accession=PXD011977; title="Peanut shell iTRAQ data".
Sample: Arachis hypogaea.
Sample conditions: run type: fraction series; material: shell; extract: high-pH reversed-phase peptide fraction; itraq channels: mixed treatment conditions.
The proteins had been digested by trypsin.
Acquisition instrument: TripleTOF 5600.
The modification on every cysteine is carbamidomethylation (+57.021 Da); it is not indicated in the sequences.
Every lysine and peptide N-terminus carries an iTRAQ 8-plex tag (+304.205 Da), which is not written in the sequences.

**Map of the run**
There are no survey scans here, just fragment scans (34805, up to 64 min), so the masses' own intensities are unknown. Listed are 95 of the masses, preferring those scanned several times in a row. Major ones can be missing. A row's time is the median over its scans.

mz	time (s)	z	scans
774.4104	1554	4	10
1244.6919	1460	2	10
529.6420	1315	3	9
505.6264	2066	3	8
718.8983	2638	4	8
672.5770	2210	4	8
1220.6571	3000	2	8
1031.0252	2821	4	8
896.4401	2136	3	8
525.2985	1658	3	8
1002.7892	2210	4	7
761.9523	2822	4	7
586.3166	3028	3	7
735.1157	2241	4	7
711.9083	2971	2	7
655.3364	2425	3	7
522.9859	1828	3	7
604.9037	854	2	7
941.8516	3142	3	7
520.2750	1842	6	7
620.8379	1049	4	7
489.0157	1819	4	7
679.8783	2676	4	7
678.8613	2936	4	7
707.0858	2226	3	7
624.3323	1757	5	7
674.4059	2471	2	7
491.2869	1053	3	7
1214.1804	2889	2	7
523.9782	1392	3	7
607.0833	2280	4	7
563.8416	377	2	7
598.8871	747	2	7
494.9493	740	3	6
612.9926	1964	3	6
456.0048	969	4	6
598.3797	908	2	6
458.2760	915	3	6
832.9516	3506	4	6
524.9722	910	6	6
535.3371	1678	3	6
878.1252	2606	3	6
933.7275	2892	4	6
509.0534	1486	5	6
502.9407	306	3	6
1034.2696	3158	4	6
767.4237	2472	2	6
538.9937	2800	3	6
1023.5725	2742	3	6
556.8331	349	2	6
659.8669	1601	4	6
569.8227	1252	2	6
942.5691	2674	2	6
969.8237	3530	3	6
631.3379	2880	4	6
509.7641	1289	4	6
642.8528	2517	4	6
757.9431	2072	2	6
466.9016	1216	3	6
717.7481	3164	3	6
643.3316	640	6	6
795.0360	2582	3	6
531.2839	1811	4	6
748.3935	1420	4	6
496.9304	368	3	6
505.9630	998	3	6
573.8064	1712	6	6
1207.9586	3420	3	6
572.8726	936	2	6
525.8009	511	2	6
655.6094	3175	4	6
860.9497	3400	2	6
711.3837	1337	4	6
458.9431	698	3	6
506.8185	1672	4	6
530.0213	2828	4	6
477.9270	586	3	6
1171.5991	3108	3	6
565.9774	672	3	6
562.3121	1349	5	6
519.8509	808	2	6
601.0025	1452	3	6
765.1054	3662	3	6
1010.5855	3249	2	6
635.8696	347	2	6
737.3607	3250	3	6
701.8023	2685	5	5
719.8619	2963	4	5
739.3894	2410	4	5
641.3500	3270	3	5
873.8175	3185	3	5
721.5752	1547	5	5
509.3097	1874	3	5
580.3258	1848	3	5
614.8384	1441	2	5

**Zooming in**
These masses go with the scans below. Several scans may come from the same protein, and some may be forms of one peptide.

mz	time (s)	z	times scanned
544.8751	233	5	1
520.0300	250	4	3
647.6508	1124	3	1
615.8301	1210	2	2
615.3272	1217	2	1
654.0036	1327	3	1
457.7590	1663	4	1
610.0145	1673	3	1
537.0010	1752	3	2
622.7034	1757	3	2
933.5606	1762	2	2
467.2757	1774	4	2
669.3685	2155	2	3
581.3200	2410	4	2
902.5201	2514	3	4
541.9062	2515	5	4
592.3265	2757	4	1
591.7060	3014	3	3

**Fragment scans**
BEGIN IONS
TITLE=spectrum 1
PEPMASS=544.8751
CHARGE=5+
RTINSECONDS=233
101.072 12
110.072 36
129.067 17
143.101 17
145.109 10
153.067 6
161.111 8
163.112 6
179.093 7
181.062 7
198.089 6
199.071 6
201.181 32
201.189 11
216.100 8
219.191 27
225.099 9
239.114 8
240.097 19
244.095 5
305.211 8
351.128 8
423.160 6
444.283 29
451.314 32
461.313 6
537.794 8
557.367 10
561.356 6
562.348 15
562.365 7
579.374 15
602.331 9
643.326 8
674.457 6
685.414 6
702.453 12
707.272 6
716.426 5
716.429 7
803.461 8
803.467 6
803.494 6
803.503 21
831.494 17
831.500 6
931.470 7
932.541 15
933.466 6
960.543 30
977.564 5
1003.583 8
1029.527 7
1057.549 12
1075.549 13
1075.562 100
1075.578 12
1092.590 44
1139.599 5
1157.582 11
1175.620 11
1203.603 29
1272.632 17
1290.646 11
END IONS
Fragment ions: {"b6": 1075.562, "Imm-H": 110.072, "y1": 451.314, "b5": 960.543, "b7": 1203.603, "a4": 803.503, "b8-H2O": 1272.632, "y2-NH3": 562.348, "y2": 579.374, "a5": 932.541, "b6-H2O": 1057.549, "Imm-Q": 101.072, "b3": 702.453, "y7-NH3": 1157.582, "a7": 1175.620, "b8": 1290.646, "b2-NH3": 557.367, "int SH": 225.099, "y8-NH3^2": 643.326, "intact tag": 305.211, "y6-NH3": 1029.527, "y3": 716.429, "b1": 461.313, "b4": 831.500, "y4": 803.467, "a3": 674.457}
Ranked matches:
* RLQEEDQSQQQQDSHQK, 99%

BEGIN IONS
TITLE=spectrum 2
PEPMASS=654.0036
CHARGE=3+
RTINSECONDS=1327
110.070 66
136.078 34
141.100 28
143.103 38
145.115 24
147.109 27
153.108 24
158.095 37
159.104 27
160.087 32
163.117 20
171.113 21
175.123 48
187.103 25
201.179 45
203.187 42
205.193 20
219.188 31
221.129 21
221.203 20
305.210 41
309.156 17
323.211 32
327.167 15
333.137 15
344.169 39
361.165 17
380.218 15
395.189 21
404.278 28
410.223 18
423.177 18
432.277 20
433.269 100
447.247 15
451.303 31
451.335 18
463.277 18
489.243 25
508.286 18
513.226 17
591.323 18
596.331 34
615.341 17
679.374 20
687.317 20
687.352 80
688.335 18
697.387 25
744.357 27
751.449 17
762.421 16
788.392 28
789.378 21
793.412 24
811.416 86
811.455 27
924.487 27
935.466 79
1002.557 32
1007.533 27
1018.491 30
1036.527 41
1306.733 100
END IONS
Fragment ions: {"b1": 433.269, "b4": 811.416, "y6": 687.352, "y8": 935.466, "y6^2": 344.169, "y1-NH3": 158.095, "Imm-Y": 136.078, "b2": 596.331, "y9-H2O": 1018.491, "y7": 788.392, "b6-H2O": 1007.533, "b3": 697.387, "y4": 489.243, "b4-H2O": 793.412, "b3-H2O": 679.374, "int PTQ-H2O": 309.156, "int PTQ": 327.167}
Ranked matches:
* QYTNITFTPTQADR, 99%

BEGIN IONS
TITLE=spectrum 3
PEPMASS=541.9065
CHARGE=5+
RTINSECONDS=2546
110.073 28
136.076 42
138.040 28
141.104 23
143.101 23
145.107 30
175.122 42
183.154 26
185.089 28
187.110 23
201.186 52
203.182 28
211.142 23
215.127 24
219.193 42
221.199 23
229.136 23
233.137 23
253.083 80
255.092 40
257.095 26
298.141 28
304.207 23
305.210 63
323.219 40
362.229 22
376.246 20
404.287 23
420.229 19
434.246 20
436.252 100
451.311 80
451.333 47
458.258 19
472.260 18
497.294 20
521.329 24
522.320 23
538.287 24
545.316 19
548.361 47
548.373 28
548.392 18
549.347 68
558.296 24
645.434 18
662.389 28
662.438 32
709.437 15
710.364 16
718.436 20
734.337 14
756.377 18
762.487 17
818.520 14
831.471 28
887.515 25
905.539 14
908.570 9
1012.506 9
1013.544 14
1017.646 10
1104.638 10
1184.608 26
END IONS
Fragment ions: {"b1": 436.252, "y1": 451.311, "b2": 549.347, "y3^2": 323.219, "b3": 662.438, "y2": 548.373, "b6-H2O": 887.515, "y3": 645.434, "b5": 818.520, "b6": 905.539}
Ranked matches:
* MIIVGSITGNTNTLAGNVPPK, 90%

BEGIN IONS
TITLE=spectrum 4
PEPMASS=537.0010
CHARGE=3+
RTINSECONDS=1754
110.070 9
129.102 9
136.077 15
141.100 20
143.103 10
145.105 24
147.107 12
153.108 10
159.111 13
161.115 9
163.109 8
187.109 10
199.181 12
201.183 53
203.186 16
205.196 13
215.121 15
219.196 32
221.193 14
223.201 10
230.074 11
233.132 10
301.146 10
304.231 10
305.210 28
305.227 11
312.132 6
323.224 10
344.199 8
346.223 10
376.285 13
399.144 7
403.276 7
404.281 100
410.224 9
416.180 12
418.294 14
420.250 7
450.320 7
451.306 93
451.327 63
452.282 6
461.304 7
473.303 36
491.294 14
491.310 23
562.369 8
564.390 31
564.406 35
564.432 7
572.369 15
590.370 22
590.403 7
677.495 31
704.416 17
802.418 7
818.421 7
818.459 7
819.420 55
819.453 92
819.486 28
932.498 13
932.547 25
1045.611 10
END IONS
Fragment ions: {"b1": 404.281, "b5": 819.453, "b2-H2O": 473.303, "y2": 564.406, "y3": 677.495, "intact tag": 305.210, "b6": 932.547, "b2": 491.310, "b3": 590.370, "b4": 704.416, "b3-H2O": 572.369, "a1": 376.285, "int SVND": 416.180, "b7": 1045.611, "b5-NH3": 802.418}
Ranked matches:
* VSVNDIIIK, 99%

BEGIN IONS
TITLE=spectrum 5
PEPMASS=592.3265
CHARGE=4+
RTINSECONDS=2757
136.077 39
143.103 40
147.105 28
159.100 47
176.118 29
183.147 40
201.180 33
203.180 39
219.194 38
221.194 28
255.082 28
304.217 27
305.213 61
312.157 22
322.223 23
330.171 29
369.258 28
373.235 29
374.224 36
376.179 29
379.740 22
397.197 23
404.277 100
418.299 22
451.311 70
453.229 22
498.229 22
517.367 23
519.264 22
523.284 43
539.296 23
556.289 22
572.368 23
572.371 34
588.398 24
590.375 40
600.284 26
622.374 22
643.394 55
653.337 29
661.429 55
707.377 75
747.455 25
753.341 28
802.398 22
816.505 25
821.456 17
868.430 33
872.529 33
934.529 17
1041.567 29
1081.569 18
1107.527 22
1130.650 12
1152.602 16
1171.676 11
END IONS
Fragment ions: no ion series assigned
Ranked matches: unidentified

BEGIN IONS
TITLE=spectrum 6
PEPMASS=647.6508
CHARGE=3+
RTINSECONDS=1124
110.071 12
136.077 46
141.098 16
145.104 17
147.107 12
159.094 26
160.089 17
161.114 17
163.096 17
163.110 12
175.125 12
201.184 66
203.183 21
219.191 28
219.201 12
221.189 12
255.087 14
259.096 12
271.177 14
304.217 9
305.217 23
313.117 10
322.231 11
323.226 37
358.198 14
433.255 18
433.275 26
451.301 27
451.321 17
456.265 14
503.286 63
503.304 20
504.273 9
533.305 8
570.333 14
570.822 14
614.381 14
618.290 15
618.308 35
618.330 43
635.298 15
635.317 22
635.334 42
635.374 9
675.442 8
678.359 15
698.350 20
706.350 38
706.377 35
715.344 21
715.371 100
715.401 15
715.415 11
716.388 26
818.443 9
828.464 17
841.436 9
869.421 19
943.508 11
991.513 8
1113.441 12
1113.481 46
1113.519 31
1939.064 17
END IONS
Fragment ions: {"y6": 715.371, "y4": 503.286, "Imm-Y": 136.077, "y5": 618.330, "b3": 635.334, "b3-NH3": 618.308, "b4": 706.377, "b7": 1113.519, "b1": 433.275, "intact tag": 305.217, "y6-NH3": 698.350, "b5": 869.421, "y7": 828.464, "y10^2": 618.290, "y6^2": 358.198, "y2-NH3": 271.177, "y8": 943.508, "a5": 841.436}
Ranked matches:
* QSDAYEDLPN(+0.98)SQIR, 60%
* QSDAYEDLPNSQ(+0.98)IR, 35%
The peaks do not settle the modification site.

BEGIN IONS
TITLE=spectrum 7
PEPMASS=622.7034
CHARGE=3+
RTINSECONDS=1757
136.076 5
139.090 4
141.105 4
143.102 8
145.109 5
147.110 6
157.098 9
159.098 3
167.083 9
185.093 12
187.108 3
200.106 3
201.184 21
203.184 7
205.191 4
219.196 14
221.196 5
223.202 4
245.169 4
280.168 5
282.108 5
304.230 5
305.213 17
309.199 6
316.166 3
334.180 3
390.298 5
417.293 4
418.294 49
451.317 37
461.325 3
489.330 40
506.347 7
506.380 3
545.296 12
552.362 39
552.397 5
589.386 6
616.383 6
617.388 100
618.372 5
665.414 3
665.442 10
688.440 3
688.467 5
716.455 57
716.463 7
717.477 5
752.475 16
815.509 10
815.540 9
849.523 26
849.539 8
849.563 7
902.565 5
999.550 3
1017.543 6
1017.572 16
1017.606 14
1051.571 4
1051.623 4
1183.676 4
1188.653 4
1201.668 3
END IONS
Fragment ions: {"b3": 617.388, "b1": 418.294, "b2": 489.330, "y2": 552.362, "y1": 451.317, "intact tag": 305.213, "b7": 1017.572, "y4": 752.475, "int PS": 185.093, "y3": 665.442, "b5": 815.540, "y5": 849.539, "b4": 716.463, "a3": 589.386, "a1": 390.298, "b6": 902.565, "y7": 1051.571, "b9-H2O": 1183.676, "b9": 1201.668, "int VS": 187.108}
Ranked matches:
* LAQVVSDPSLTK, 99%

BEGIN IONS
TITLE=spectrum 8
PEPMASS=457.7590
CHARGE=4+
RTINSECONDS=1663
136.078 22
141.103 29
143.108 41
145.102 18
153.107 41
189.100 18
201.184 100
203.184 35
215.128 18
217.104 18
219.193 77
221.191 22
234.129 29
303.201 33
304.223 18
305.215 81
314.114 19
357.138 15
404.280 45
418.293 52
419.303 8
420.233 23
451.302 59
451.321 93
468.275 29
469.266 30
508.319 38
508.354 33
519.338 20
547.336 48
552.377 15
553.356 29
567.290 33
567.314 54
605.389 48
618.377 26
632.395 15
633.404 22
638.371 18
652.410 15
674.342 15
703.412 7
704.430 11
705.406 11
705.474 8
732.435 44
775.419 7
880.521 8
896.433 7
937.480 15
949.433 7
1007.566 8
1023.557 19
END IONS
Fragment ions: {"y1": 451.321, "intact tag": 305.215, "b1": 418.293, "b2": 547.336, "y3": 605.389, "y3^2": 303.201, "b3": 618.377, "a2": 519.338, "b7": 1023.557}
Ranked matches:
* IEANFSGLSPGK, 95%

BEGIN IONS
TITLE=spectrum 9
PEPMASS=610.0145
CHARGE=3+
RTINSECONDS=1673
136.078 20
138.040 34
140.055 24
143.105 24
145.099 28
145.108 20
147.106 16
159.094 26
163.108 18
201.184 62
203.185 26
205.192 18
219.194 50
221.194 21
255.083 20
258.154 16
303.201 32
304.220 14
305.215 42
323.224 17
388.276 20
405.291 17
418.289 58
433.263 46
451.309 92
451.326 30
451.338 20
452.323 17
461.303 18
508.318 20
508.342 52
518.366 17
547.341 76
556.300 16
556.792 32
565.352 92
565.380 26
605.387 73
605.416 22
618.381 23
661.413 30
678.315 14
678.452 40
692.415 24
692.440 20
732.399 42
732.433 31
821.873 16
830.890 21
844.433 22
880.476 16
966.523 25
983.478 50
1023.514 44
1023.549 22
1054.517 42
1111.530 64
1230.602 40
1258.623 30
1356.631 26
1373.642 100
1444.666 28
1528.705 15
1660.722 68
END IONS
The same neutral mass as scan 8, at another charge and at about the same time. Recurring here: that scan's b1, b2, b3, b7, y1, y3 and y3^2.
Fragment ions: {"b2": 547.341, "y3": 605.387, "b1": 418.289, "y2": 508.342, "intact tag": 305.215, "y3^2": 303.201, "b4": 732.433, "y1": 451.326, "b6": 966.523, "y4": 692.415, "b3": 618.381, "b7": 1023.549}
Ranked matches:
* IEANFSGLSPGK, 99%

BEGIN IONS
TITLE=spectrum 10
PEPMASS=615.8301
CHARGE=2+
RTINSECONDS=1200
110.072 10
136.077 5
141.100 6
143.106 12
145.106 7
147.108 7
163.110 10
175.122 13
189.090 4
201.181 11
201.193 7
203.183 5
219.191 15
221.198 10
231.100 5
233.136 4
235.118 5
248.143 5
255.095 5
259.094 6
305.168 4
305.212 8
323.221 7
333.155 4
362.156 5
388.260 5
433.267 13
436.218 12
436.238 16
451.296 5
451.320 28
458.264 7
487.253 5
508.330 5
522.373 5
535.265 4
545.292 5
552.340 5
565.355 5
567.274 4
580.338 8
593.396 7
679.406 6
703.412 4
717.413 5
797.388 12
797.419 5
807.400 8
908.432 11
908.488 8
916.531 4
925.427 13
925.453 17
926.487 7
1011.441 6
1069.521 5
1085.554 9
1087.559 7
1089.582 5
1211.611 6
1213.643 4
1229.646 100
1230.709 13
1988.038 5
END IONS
Fragment ions: {"p": 1229.646, "y3": 436.238, "y1": 175.122, "b1": 433.267, "y6": 797.388, "intact tag": 305.212, "b5": 908.488, "b2": 580.338, "b3": 679.406, "a2": 552.340}
Ranked matches:
* QFVDNFR via the M+1 peak, 55%

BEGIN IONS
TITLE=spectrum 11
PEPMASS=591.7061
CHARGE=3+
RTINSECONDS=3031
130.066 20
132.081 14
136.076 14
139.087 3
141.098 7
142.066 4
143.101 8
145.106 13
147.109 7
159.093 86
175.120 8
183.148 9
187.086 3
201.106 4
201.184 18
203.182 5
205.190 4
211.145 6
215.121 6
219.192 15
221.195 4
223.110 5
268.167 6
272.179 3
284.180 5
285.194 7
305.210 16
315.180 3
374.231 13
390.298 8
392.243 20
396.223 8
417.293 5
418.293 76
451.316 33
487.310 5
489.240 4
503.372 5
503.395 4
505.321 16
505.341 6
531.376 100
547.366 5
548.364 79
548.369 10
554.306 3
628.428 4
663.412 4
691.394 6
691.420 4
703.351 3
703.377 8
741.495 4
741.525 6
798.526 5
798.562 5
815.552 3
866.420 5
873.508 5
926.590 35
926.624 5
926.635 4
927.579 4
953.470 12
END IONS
Fragment ions: {"b2": 531.376, "Imm-W": 159.093, "b1": 418.293, "b6": 926.590, "y1": 451.316, "intact tag": 305.210, "y2": 548.369, "int PLGQ": 396.223, "a1": 390.298, "b5": 798.526, "b3": 628.428}
Ranked matches:
* IIPLGQWLPK, 99%

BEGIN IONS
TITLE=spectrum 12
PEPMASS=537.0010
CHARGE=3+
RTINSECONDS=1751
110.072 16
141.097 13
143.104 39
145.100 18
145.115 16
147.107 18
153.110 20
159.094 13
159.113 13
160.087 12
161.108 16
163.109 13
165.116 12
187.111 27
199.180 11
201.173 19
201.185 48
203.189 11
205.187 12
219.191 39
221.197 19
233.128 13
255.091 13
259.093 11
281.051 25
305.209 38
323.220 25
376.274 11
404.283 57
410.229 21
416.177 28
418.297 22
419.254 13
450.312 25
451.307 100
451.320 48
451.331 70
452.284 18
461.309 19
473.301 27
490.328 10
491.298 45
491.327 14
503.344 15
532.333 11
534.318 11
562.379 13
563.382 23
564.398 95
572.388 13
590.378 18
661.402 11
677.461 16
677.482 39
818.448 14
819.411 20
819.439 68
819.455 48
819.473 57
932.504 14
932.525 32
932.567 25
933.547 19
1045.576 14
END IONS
Same precursor as scan 4 and at about the same time. Recurring here: that scan's b1, b3, b5, y2 and y3.
Fragment ions: {"y2": 564.398, "b1": 404.283, "b5": 819.455, "y1": 451.320, "y3": 677.482, "intact tag": 305.209, "b6": 932.525, "int SVND": 416.177, "b2-H2O": 473.301, "b3": 590.378, "a3": 562.379}
Ranked matches:
* VSVNDIIIK, 99%

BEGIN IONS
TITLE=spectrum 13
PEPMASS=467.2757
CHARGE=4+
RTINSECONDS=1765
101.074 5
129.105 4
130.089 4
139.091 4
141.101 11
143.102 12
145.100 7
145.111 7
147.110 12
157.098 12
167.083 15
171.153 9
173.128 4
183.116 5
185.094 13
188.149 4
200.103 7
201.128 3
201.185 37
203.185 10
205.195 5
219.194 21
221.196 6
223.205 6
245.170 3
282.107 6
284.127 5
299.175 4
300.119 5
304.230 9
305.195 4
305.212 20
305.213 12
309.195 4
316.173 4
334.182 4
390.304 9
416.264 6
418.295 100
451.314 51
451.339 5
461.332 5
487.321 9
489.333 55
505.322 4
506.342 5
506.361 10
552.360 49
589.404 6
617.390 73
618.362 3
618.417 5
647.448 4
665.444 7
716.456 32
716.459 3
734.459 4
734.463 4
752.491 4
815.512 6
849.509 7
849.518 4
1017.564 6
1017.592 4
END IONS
Same neutral mass as scan 7, in a different charge state and at about the same time. Shared peaks include scan 7's b2, b3, b4, b7, y1, y2, y3 and y4.
Fragment ions: {"b1": 418.295, "b3": 617.390, "b2": 489.333, "y1": 451.314, "y2": 552.360, "intact tag": 305.212, "a1": 390.304, "int AQ": 200.103, "y3": 665.444, "int SDP-H2O": 282.107, "a3": 589.404, "y5-H2O^2": 416.264, "int SDP": 300.119, "a2": 461.332, "y4": 752.491, "b7": 1017.592, "y3-H2O": 647.448, "y4-H2O": 734.463, "b4": 716.459}
Ranked matches:
* LAQVVSDPSLTK, 99%

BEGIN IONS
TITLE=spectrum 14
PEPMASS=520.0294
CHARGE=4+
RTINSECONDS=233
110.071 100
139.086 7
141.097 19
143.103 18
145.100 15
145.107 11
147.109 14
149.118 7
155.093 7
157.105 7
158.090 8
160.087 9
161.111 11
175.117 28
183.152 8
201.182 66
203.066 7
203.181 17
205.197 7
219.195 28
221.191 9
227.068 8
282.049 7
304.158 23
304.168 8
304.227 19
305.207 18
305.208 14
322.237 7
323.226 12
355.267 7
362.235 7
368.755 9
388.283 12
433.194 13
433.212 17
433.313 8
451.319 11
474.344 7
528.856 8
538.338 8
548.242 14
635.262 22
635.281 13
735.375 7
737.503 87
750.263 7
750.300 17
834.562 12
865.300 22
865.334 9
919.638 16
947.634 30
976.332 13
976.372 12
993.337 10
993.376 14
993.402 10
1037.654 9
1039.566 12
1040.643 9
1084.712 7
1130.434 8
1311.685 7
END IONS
Fragment ions: {"Imm-H": 110.071, "b1": 737.503, "b3": 947.634, "y1": 175.117, "y2": 304.158, "y7": 865.300, "y5": 635.262, "y6": 750.300, "y3": 433.212, "a3": 919.638, "y8": 993.376, "y8-NH3": 976.332, "b2": 834.562, "y9": 1130.434, "y1-NH3": 158.090, "int DS": 203.066, "b4^3": 362.235, "b4": 1084.712}
Ranked matches:
* KPIHQDDSDEER, 99%

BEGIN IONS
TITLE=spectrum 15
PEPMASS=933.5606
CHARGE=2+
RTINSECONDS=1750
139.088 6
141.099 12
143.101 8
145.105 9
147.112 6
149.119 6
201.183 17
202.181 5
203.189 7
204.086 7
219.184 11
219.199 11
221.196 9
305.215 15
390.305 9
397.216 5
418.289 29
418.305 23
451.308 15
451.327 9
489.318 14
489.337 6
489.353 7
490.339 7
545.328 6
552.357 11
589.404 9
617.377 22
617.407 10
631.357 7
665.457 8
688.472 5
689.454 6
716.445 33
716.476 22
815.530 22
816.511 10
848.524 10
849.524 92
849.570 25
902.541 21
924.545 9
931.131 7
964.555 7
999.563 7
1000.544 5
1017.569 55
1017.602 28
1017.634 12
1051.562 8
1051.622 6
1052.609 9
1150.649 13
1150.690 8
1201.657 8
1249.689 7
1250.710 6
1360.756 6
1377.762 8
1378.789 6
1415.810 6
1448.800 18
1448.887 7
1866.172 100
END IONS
Same neutral mass as scan 7, in a different charge state and at about the same time. Recurring here: scan 7's b2, b3, b5, b9, y1, y2, y3 and y5.
Fragment ions: {"y5": 849.524, "b4": 716.445, "b1": 418.289, "b7": 1017.602, "b3": 617.377, "b5": 815.530, "b6": 902.541, "y11": 1448.800, "y8": 1150.649, "y2": 552.357, "y1": 451.327, "a3": 589.404, "a1": 390.305, "p-H2O^2": 924.545, "b9": 1201.657, "y10": 1377.762, "y3": 665.457, "y6": 964.555, "b7-H2O": 999.563, "y10-NH3": 1360.756, "b11": 1415.810, "b2": 489.337, "b7-NH3": 1000.544}
Ranked matches:
* LAQVVSDPSLTK, 99%

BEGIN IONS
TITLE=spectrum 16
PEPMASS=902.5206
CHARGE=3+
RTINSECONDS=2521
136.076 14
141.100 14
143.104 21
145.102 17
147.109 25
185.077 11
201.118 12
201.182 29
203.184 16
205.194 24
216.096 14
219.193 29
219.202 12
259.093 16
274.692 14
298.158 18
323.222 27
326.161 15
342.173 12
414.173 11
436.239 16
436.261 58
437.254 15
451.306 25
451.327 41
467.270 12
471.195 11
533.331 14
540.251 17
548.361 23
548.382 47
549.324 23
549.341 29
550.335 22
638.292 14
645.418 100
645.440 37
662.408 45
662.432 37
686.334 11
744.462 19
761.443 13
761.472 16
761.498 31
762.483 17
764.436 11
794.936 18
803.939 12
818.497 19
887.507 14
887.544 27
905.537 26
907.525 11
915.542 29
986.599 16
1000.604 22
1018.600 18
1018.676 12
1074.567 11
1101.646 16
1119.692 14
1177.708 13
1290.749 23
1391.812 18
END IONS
Same neutral mass as scan 3, at another charge and at about the same time. Recurring here: scan 3's b1, b2, b3, b6, y2, y3 and y3^2.
Fragment ions: {"y3": 645.418, "b1": 436.261, "y1": 451.327, "b3": 662.432, "b4": 761.498, "y6": 915.542, "b2": 549.341, "y3^2": 323.222, "b6-H2O": 887.544, "b6": 905.537, "b10": 1290.749, "y2": 548.361, "b7-H2O": 1000.604, "y8^2": 550.335, "b5": 818.497, "b11": 1391.812, "y7": 986.599, "b8-H2O": 1101.646, "y2^2": 274.692, "b8": 1119.692}
Ranked matches:
* MIIVGSITGNTNTLAGNVPPK, 99%

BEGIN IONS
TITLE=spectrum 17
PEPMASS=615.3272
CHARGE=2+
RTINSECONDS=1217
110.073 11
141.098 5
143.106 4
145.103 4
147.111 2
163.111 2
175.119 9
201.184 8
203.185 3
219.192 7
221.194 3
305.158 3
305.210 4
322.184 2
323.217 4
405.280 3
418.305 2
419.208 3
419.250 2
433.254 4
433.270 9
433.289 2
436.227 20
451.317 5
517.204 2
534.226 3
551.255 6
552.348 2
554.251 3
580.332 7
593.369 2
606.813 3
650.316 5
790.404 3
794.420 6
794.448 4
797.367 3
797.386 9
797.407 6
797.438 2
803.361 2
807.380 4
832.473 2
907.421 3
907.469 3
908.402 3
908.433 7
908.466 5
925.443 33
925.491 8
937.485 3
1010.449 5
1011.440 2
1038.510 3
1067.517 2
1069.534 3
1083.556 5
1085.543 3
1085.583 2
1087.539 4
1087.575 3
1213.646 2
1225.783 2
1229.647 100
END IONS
Fragment ions: {"p": 1229.647, "y3": 436.227, "b1": 433.270, "y6": 797.386, "y1": 175.119, "b2": 580.332, "y4": 551.255, "y5": 650.316, "b5": 908.466, "intact tag": 305.210, "b4": 794.448, "y2-NH3": 305.158, "y3-NH3": 419.208, "b6-NH3": 1038.510, "p-NH3^2": 606.813, "a1": 405.280, "y4-NH3": 534.226, "a2": 552.348, "y2": 322.184}
Ranked matches:
* QFVDNFR, 99%

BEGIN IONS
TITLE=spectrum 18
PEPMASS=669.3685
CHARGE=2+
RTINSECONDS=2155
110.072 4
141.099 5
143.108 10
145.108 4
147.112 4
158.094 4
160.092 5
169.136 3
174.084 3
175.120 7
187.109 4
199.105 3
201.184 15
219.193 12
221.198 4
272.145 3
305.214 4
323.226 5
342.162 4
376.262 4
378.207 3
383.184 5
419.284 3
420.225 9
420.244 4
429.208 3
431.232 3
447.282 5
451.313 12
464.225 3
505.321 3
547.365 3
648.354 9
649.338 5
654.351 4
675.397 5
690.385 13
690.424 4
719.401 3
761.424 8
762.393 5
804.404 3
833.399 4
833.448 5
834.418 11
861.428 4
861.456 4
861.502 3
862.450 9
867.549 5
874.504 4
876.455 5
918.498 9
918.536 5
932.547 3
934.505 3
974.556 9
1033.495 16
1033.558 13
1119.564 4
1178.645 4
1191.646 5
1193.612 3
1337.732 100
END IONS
Fragment ions: {"p": 1337.732, "y6": 690.385, "y8": 918.498, "b3": 648.354, "b4": 761.424, "y1": 175.120, "b5": 874.504, "y1-NH3": 158.094, "b1": 420.244, "y4": 464.225, "a2": 505.321}
Ranked matches:
* DLDLISAMR, 90%

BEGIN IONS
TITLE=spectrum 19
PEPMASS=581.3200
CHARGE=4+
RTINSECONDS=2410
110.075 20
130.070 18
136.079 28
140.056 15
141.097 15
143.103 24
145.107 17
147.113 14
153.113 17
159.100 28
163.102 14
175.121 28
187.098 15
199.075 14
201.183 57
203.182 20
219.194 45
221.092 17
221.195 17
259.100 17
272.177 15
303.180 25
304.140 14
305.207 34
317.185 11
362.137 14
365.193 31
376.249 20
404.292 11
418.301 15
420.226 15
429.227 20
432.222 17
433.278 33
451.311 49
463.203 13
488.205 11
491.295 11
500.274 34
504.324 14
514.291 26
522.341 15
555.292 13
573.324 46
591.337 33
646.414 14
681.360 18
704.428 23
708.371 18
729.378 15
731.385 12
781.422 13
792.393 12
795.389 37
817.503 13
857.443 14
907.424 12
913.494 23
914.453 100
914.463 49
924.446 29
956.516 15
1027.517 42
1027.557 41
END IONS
Fragment ions: {"b7": 914.463, "y1": 451.311, "b8": 1027.557, "b4^2": 365.193, "b6^2": 429.227, "b1": 376.249, "y3": 681.360, "y5": 956.516, "b4": 729.378, "b6-H2O^2": 420.226, "b6": 857.443, "y4-NH3": 792.393}
Ranked matches:
* AHTDAGGLILLFQDDK, 95%
Another precursor seems to contribute: QASILESYLEQR, 3+, precursor 580.98. Ions: y3 432.222, b3 591.337, b4 704.428, y5 708.371, b5 817.503, y7 924.446

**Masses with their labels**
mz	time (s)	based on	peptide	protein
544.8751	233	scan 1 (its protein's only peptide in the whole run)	RLQEEDQSQQQQDSHQK	Arachin Arah3 isoform (B5TYU1) (rests on one peptide)
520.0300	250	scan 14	KPIHQDDSDEER	Acetyltransferase component of pyruvate dehydrogenase complex (A0A444XRV9)
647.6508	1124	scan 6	QSDAYEDLPN(+0.98)SQIR (site uncertain)	Acetyltransferase component of pyruvate dehydrogenase complex (A0A444XRV9)
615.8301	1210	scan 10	QFVDNFR via the M+1 peak (uncertain)	NADPH-protochlorophyllide oxidoreductase (A0A445A3V0), if the peptide is right
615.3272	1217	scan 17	QFVDNFR	NADPH-protochlorophyllide oxidoreductase (A0A445A3V0)
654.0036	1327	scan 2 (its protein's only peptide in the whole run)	QYTNITFTPTQADR	Rieske domain-containing protein (A0A445E4W2) (rests on one peptide)
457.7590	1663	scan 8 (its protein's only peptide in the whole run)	IEANFSGLSPGK	Superoxide dismutase copper chaperone (A0A445ER89) (rests on one peptide)
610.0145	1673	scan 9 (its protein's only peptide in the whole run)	IEANFSGLSPGK	Superoxide dismutase copper chaperone (A0A445ER89) (rests on one peptide)
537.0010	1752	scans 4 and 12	VSVNDIIIK	Acetyltransferase component of pyruvate dehydrogenase complex (A0A444XRV9)
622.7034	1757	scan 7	LAQVVSDPSLTK	NADPH-protochlorophyllide oxidoreductase (A0A445A3V0)
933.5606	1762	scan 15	LAQVVSDPSLTK	NADPH-protochlorophyllide oxidoreductase (A0A445A3V0)
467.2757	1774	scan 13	LAQVVSDPSLTK	NADPH-protochlorophyllide oxidoreductase (A0A445A3V0)
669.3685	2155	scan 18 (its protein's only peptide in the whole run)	DLDLISAMR	Glycine-rich protein (A0A444Z604) (rests on one peptide)
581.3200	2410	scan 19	AHTDAGGLILLFQDDK	aminocyclopropanecarboxylate oxidase (A0A445CAG0)
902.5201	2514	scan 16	MIIVGSITGNTNTLAGNVPPK	NADPH-protochlorophyllide oxidoreductase (A0A445A3V0)
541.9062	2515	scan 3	MIIVGSITGNTNTLAGNVPPK	NADPH-protochlorophyllide oxidoreductase (A0A445A3V0)
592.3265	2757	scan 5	unknown	-
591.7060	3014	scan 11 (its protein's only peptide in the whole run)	IIPLGQWLPK	Uncharacterized protein (A0A444ZYG1) (rests on one peptide)

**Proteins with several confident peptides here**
- Scans 3, 7, 13, 15, 16 and 17: 3 peptides of NADPH-protochlorophyllide oxidoreductase (Ahy_B03g066384, A0A445A3V0). These scans cover residues 153-159, 221-241 and 346-357 of its 399 residues. Scan 10 may belong here too.
- Scans 4, 6, 12 and 14: 3 peptides of Acetyltransferase component of pyruvate dehydrogenase complex (Ahy_B09g098673, A0A444XRV9). These scans cover residues 179-190, 401-414 and 457-465 of its 635 residues.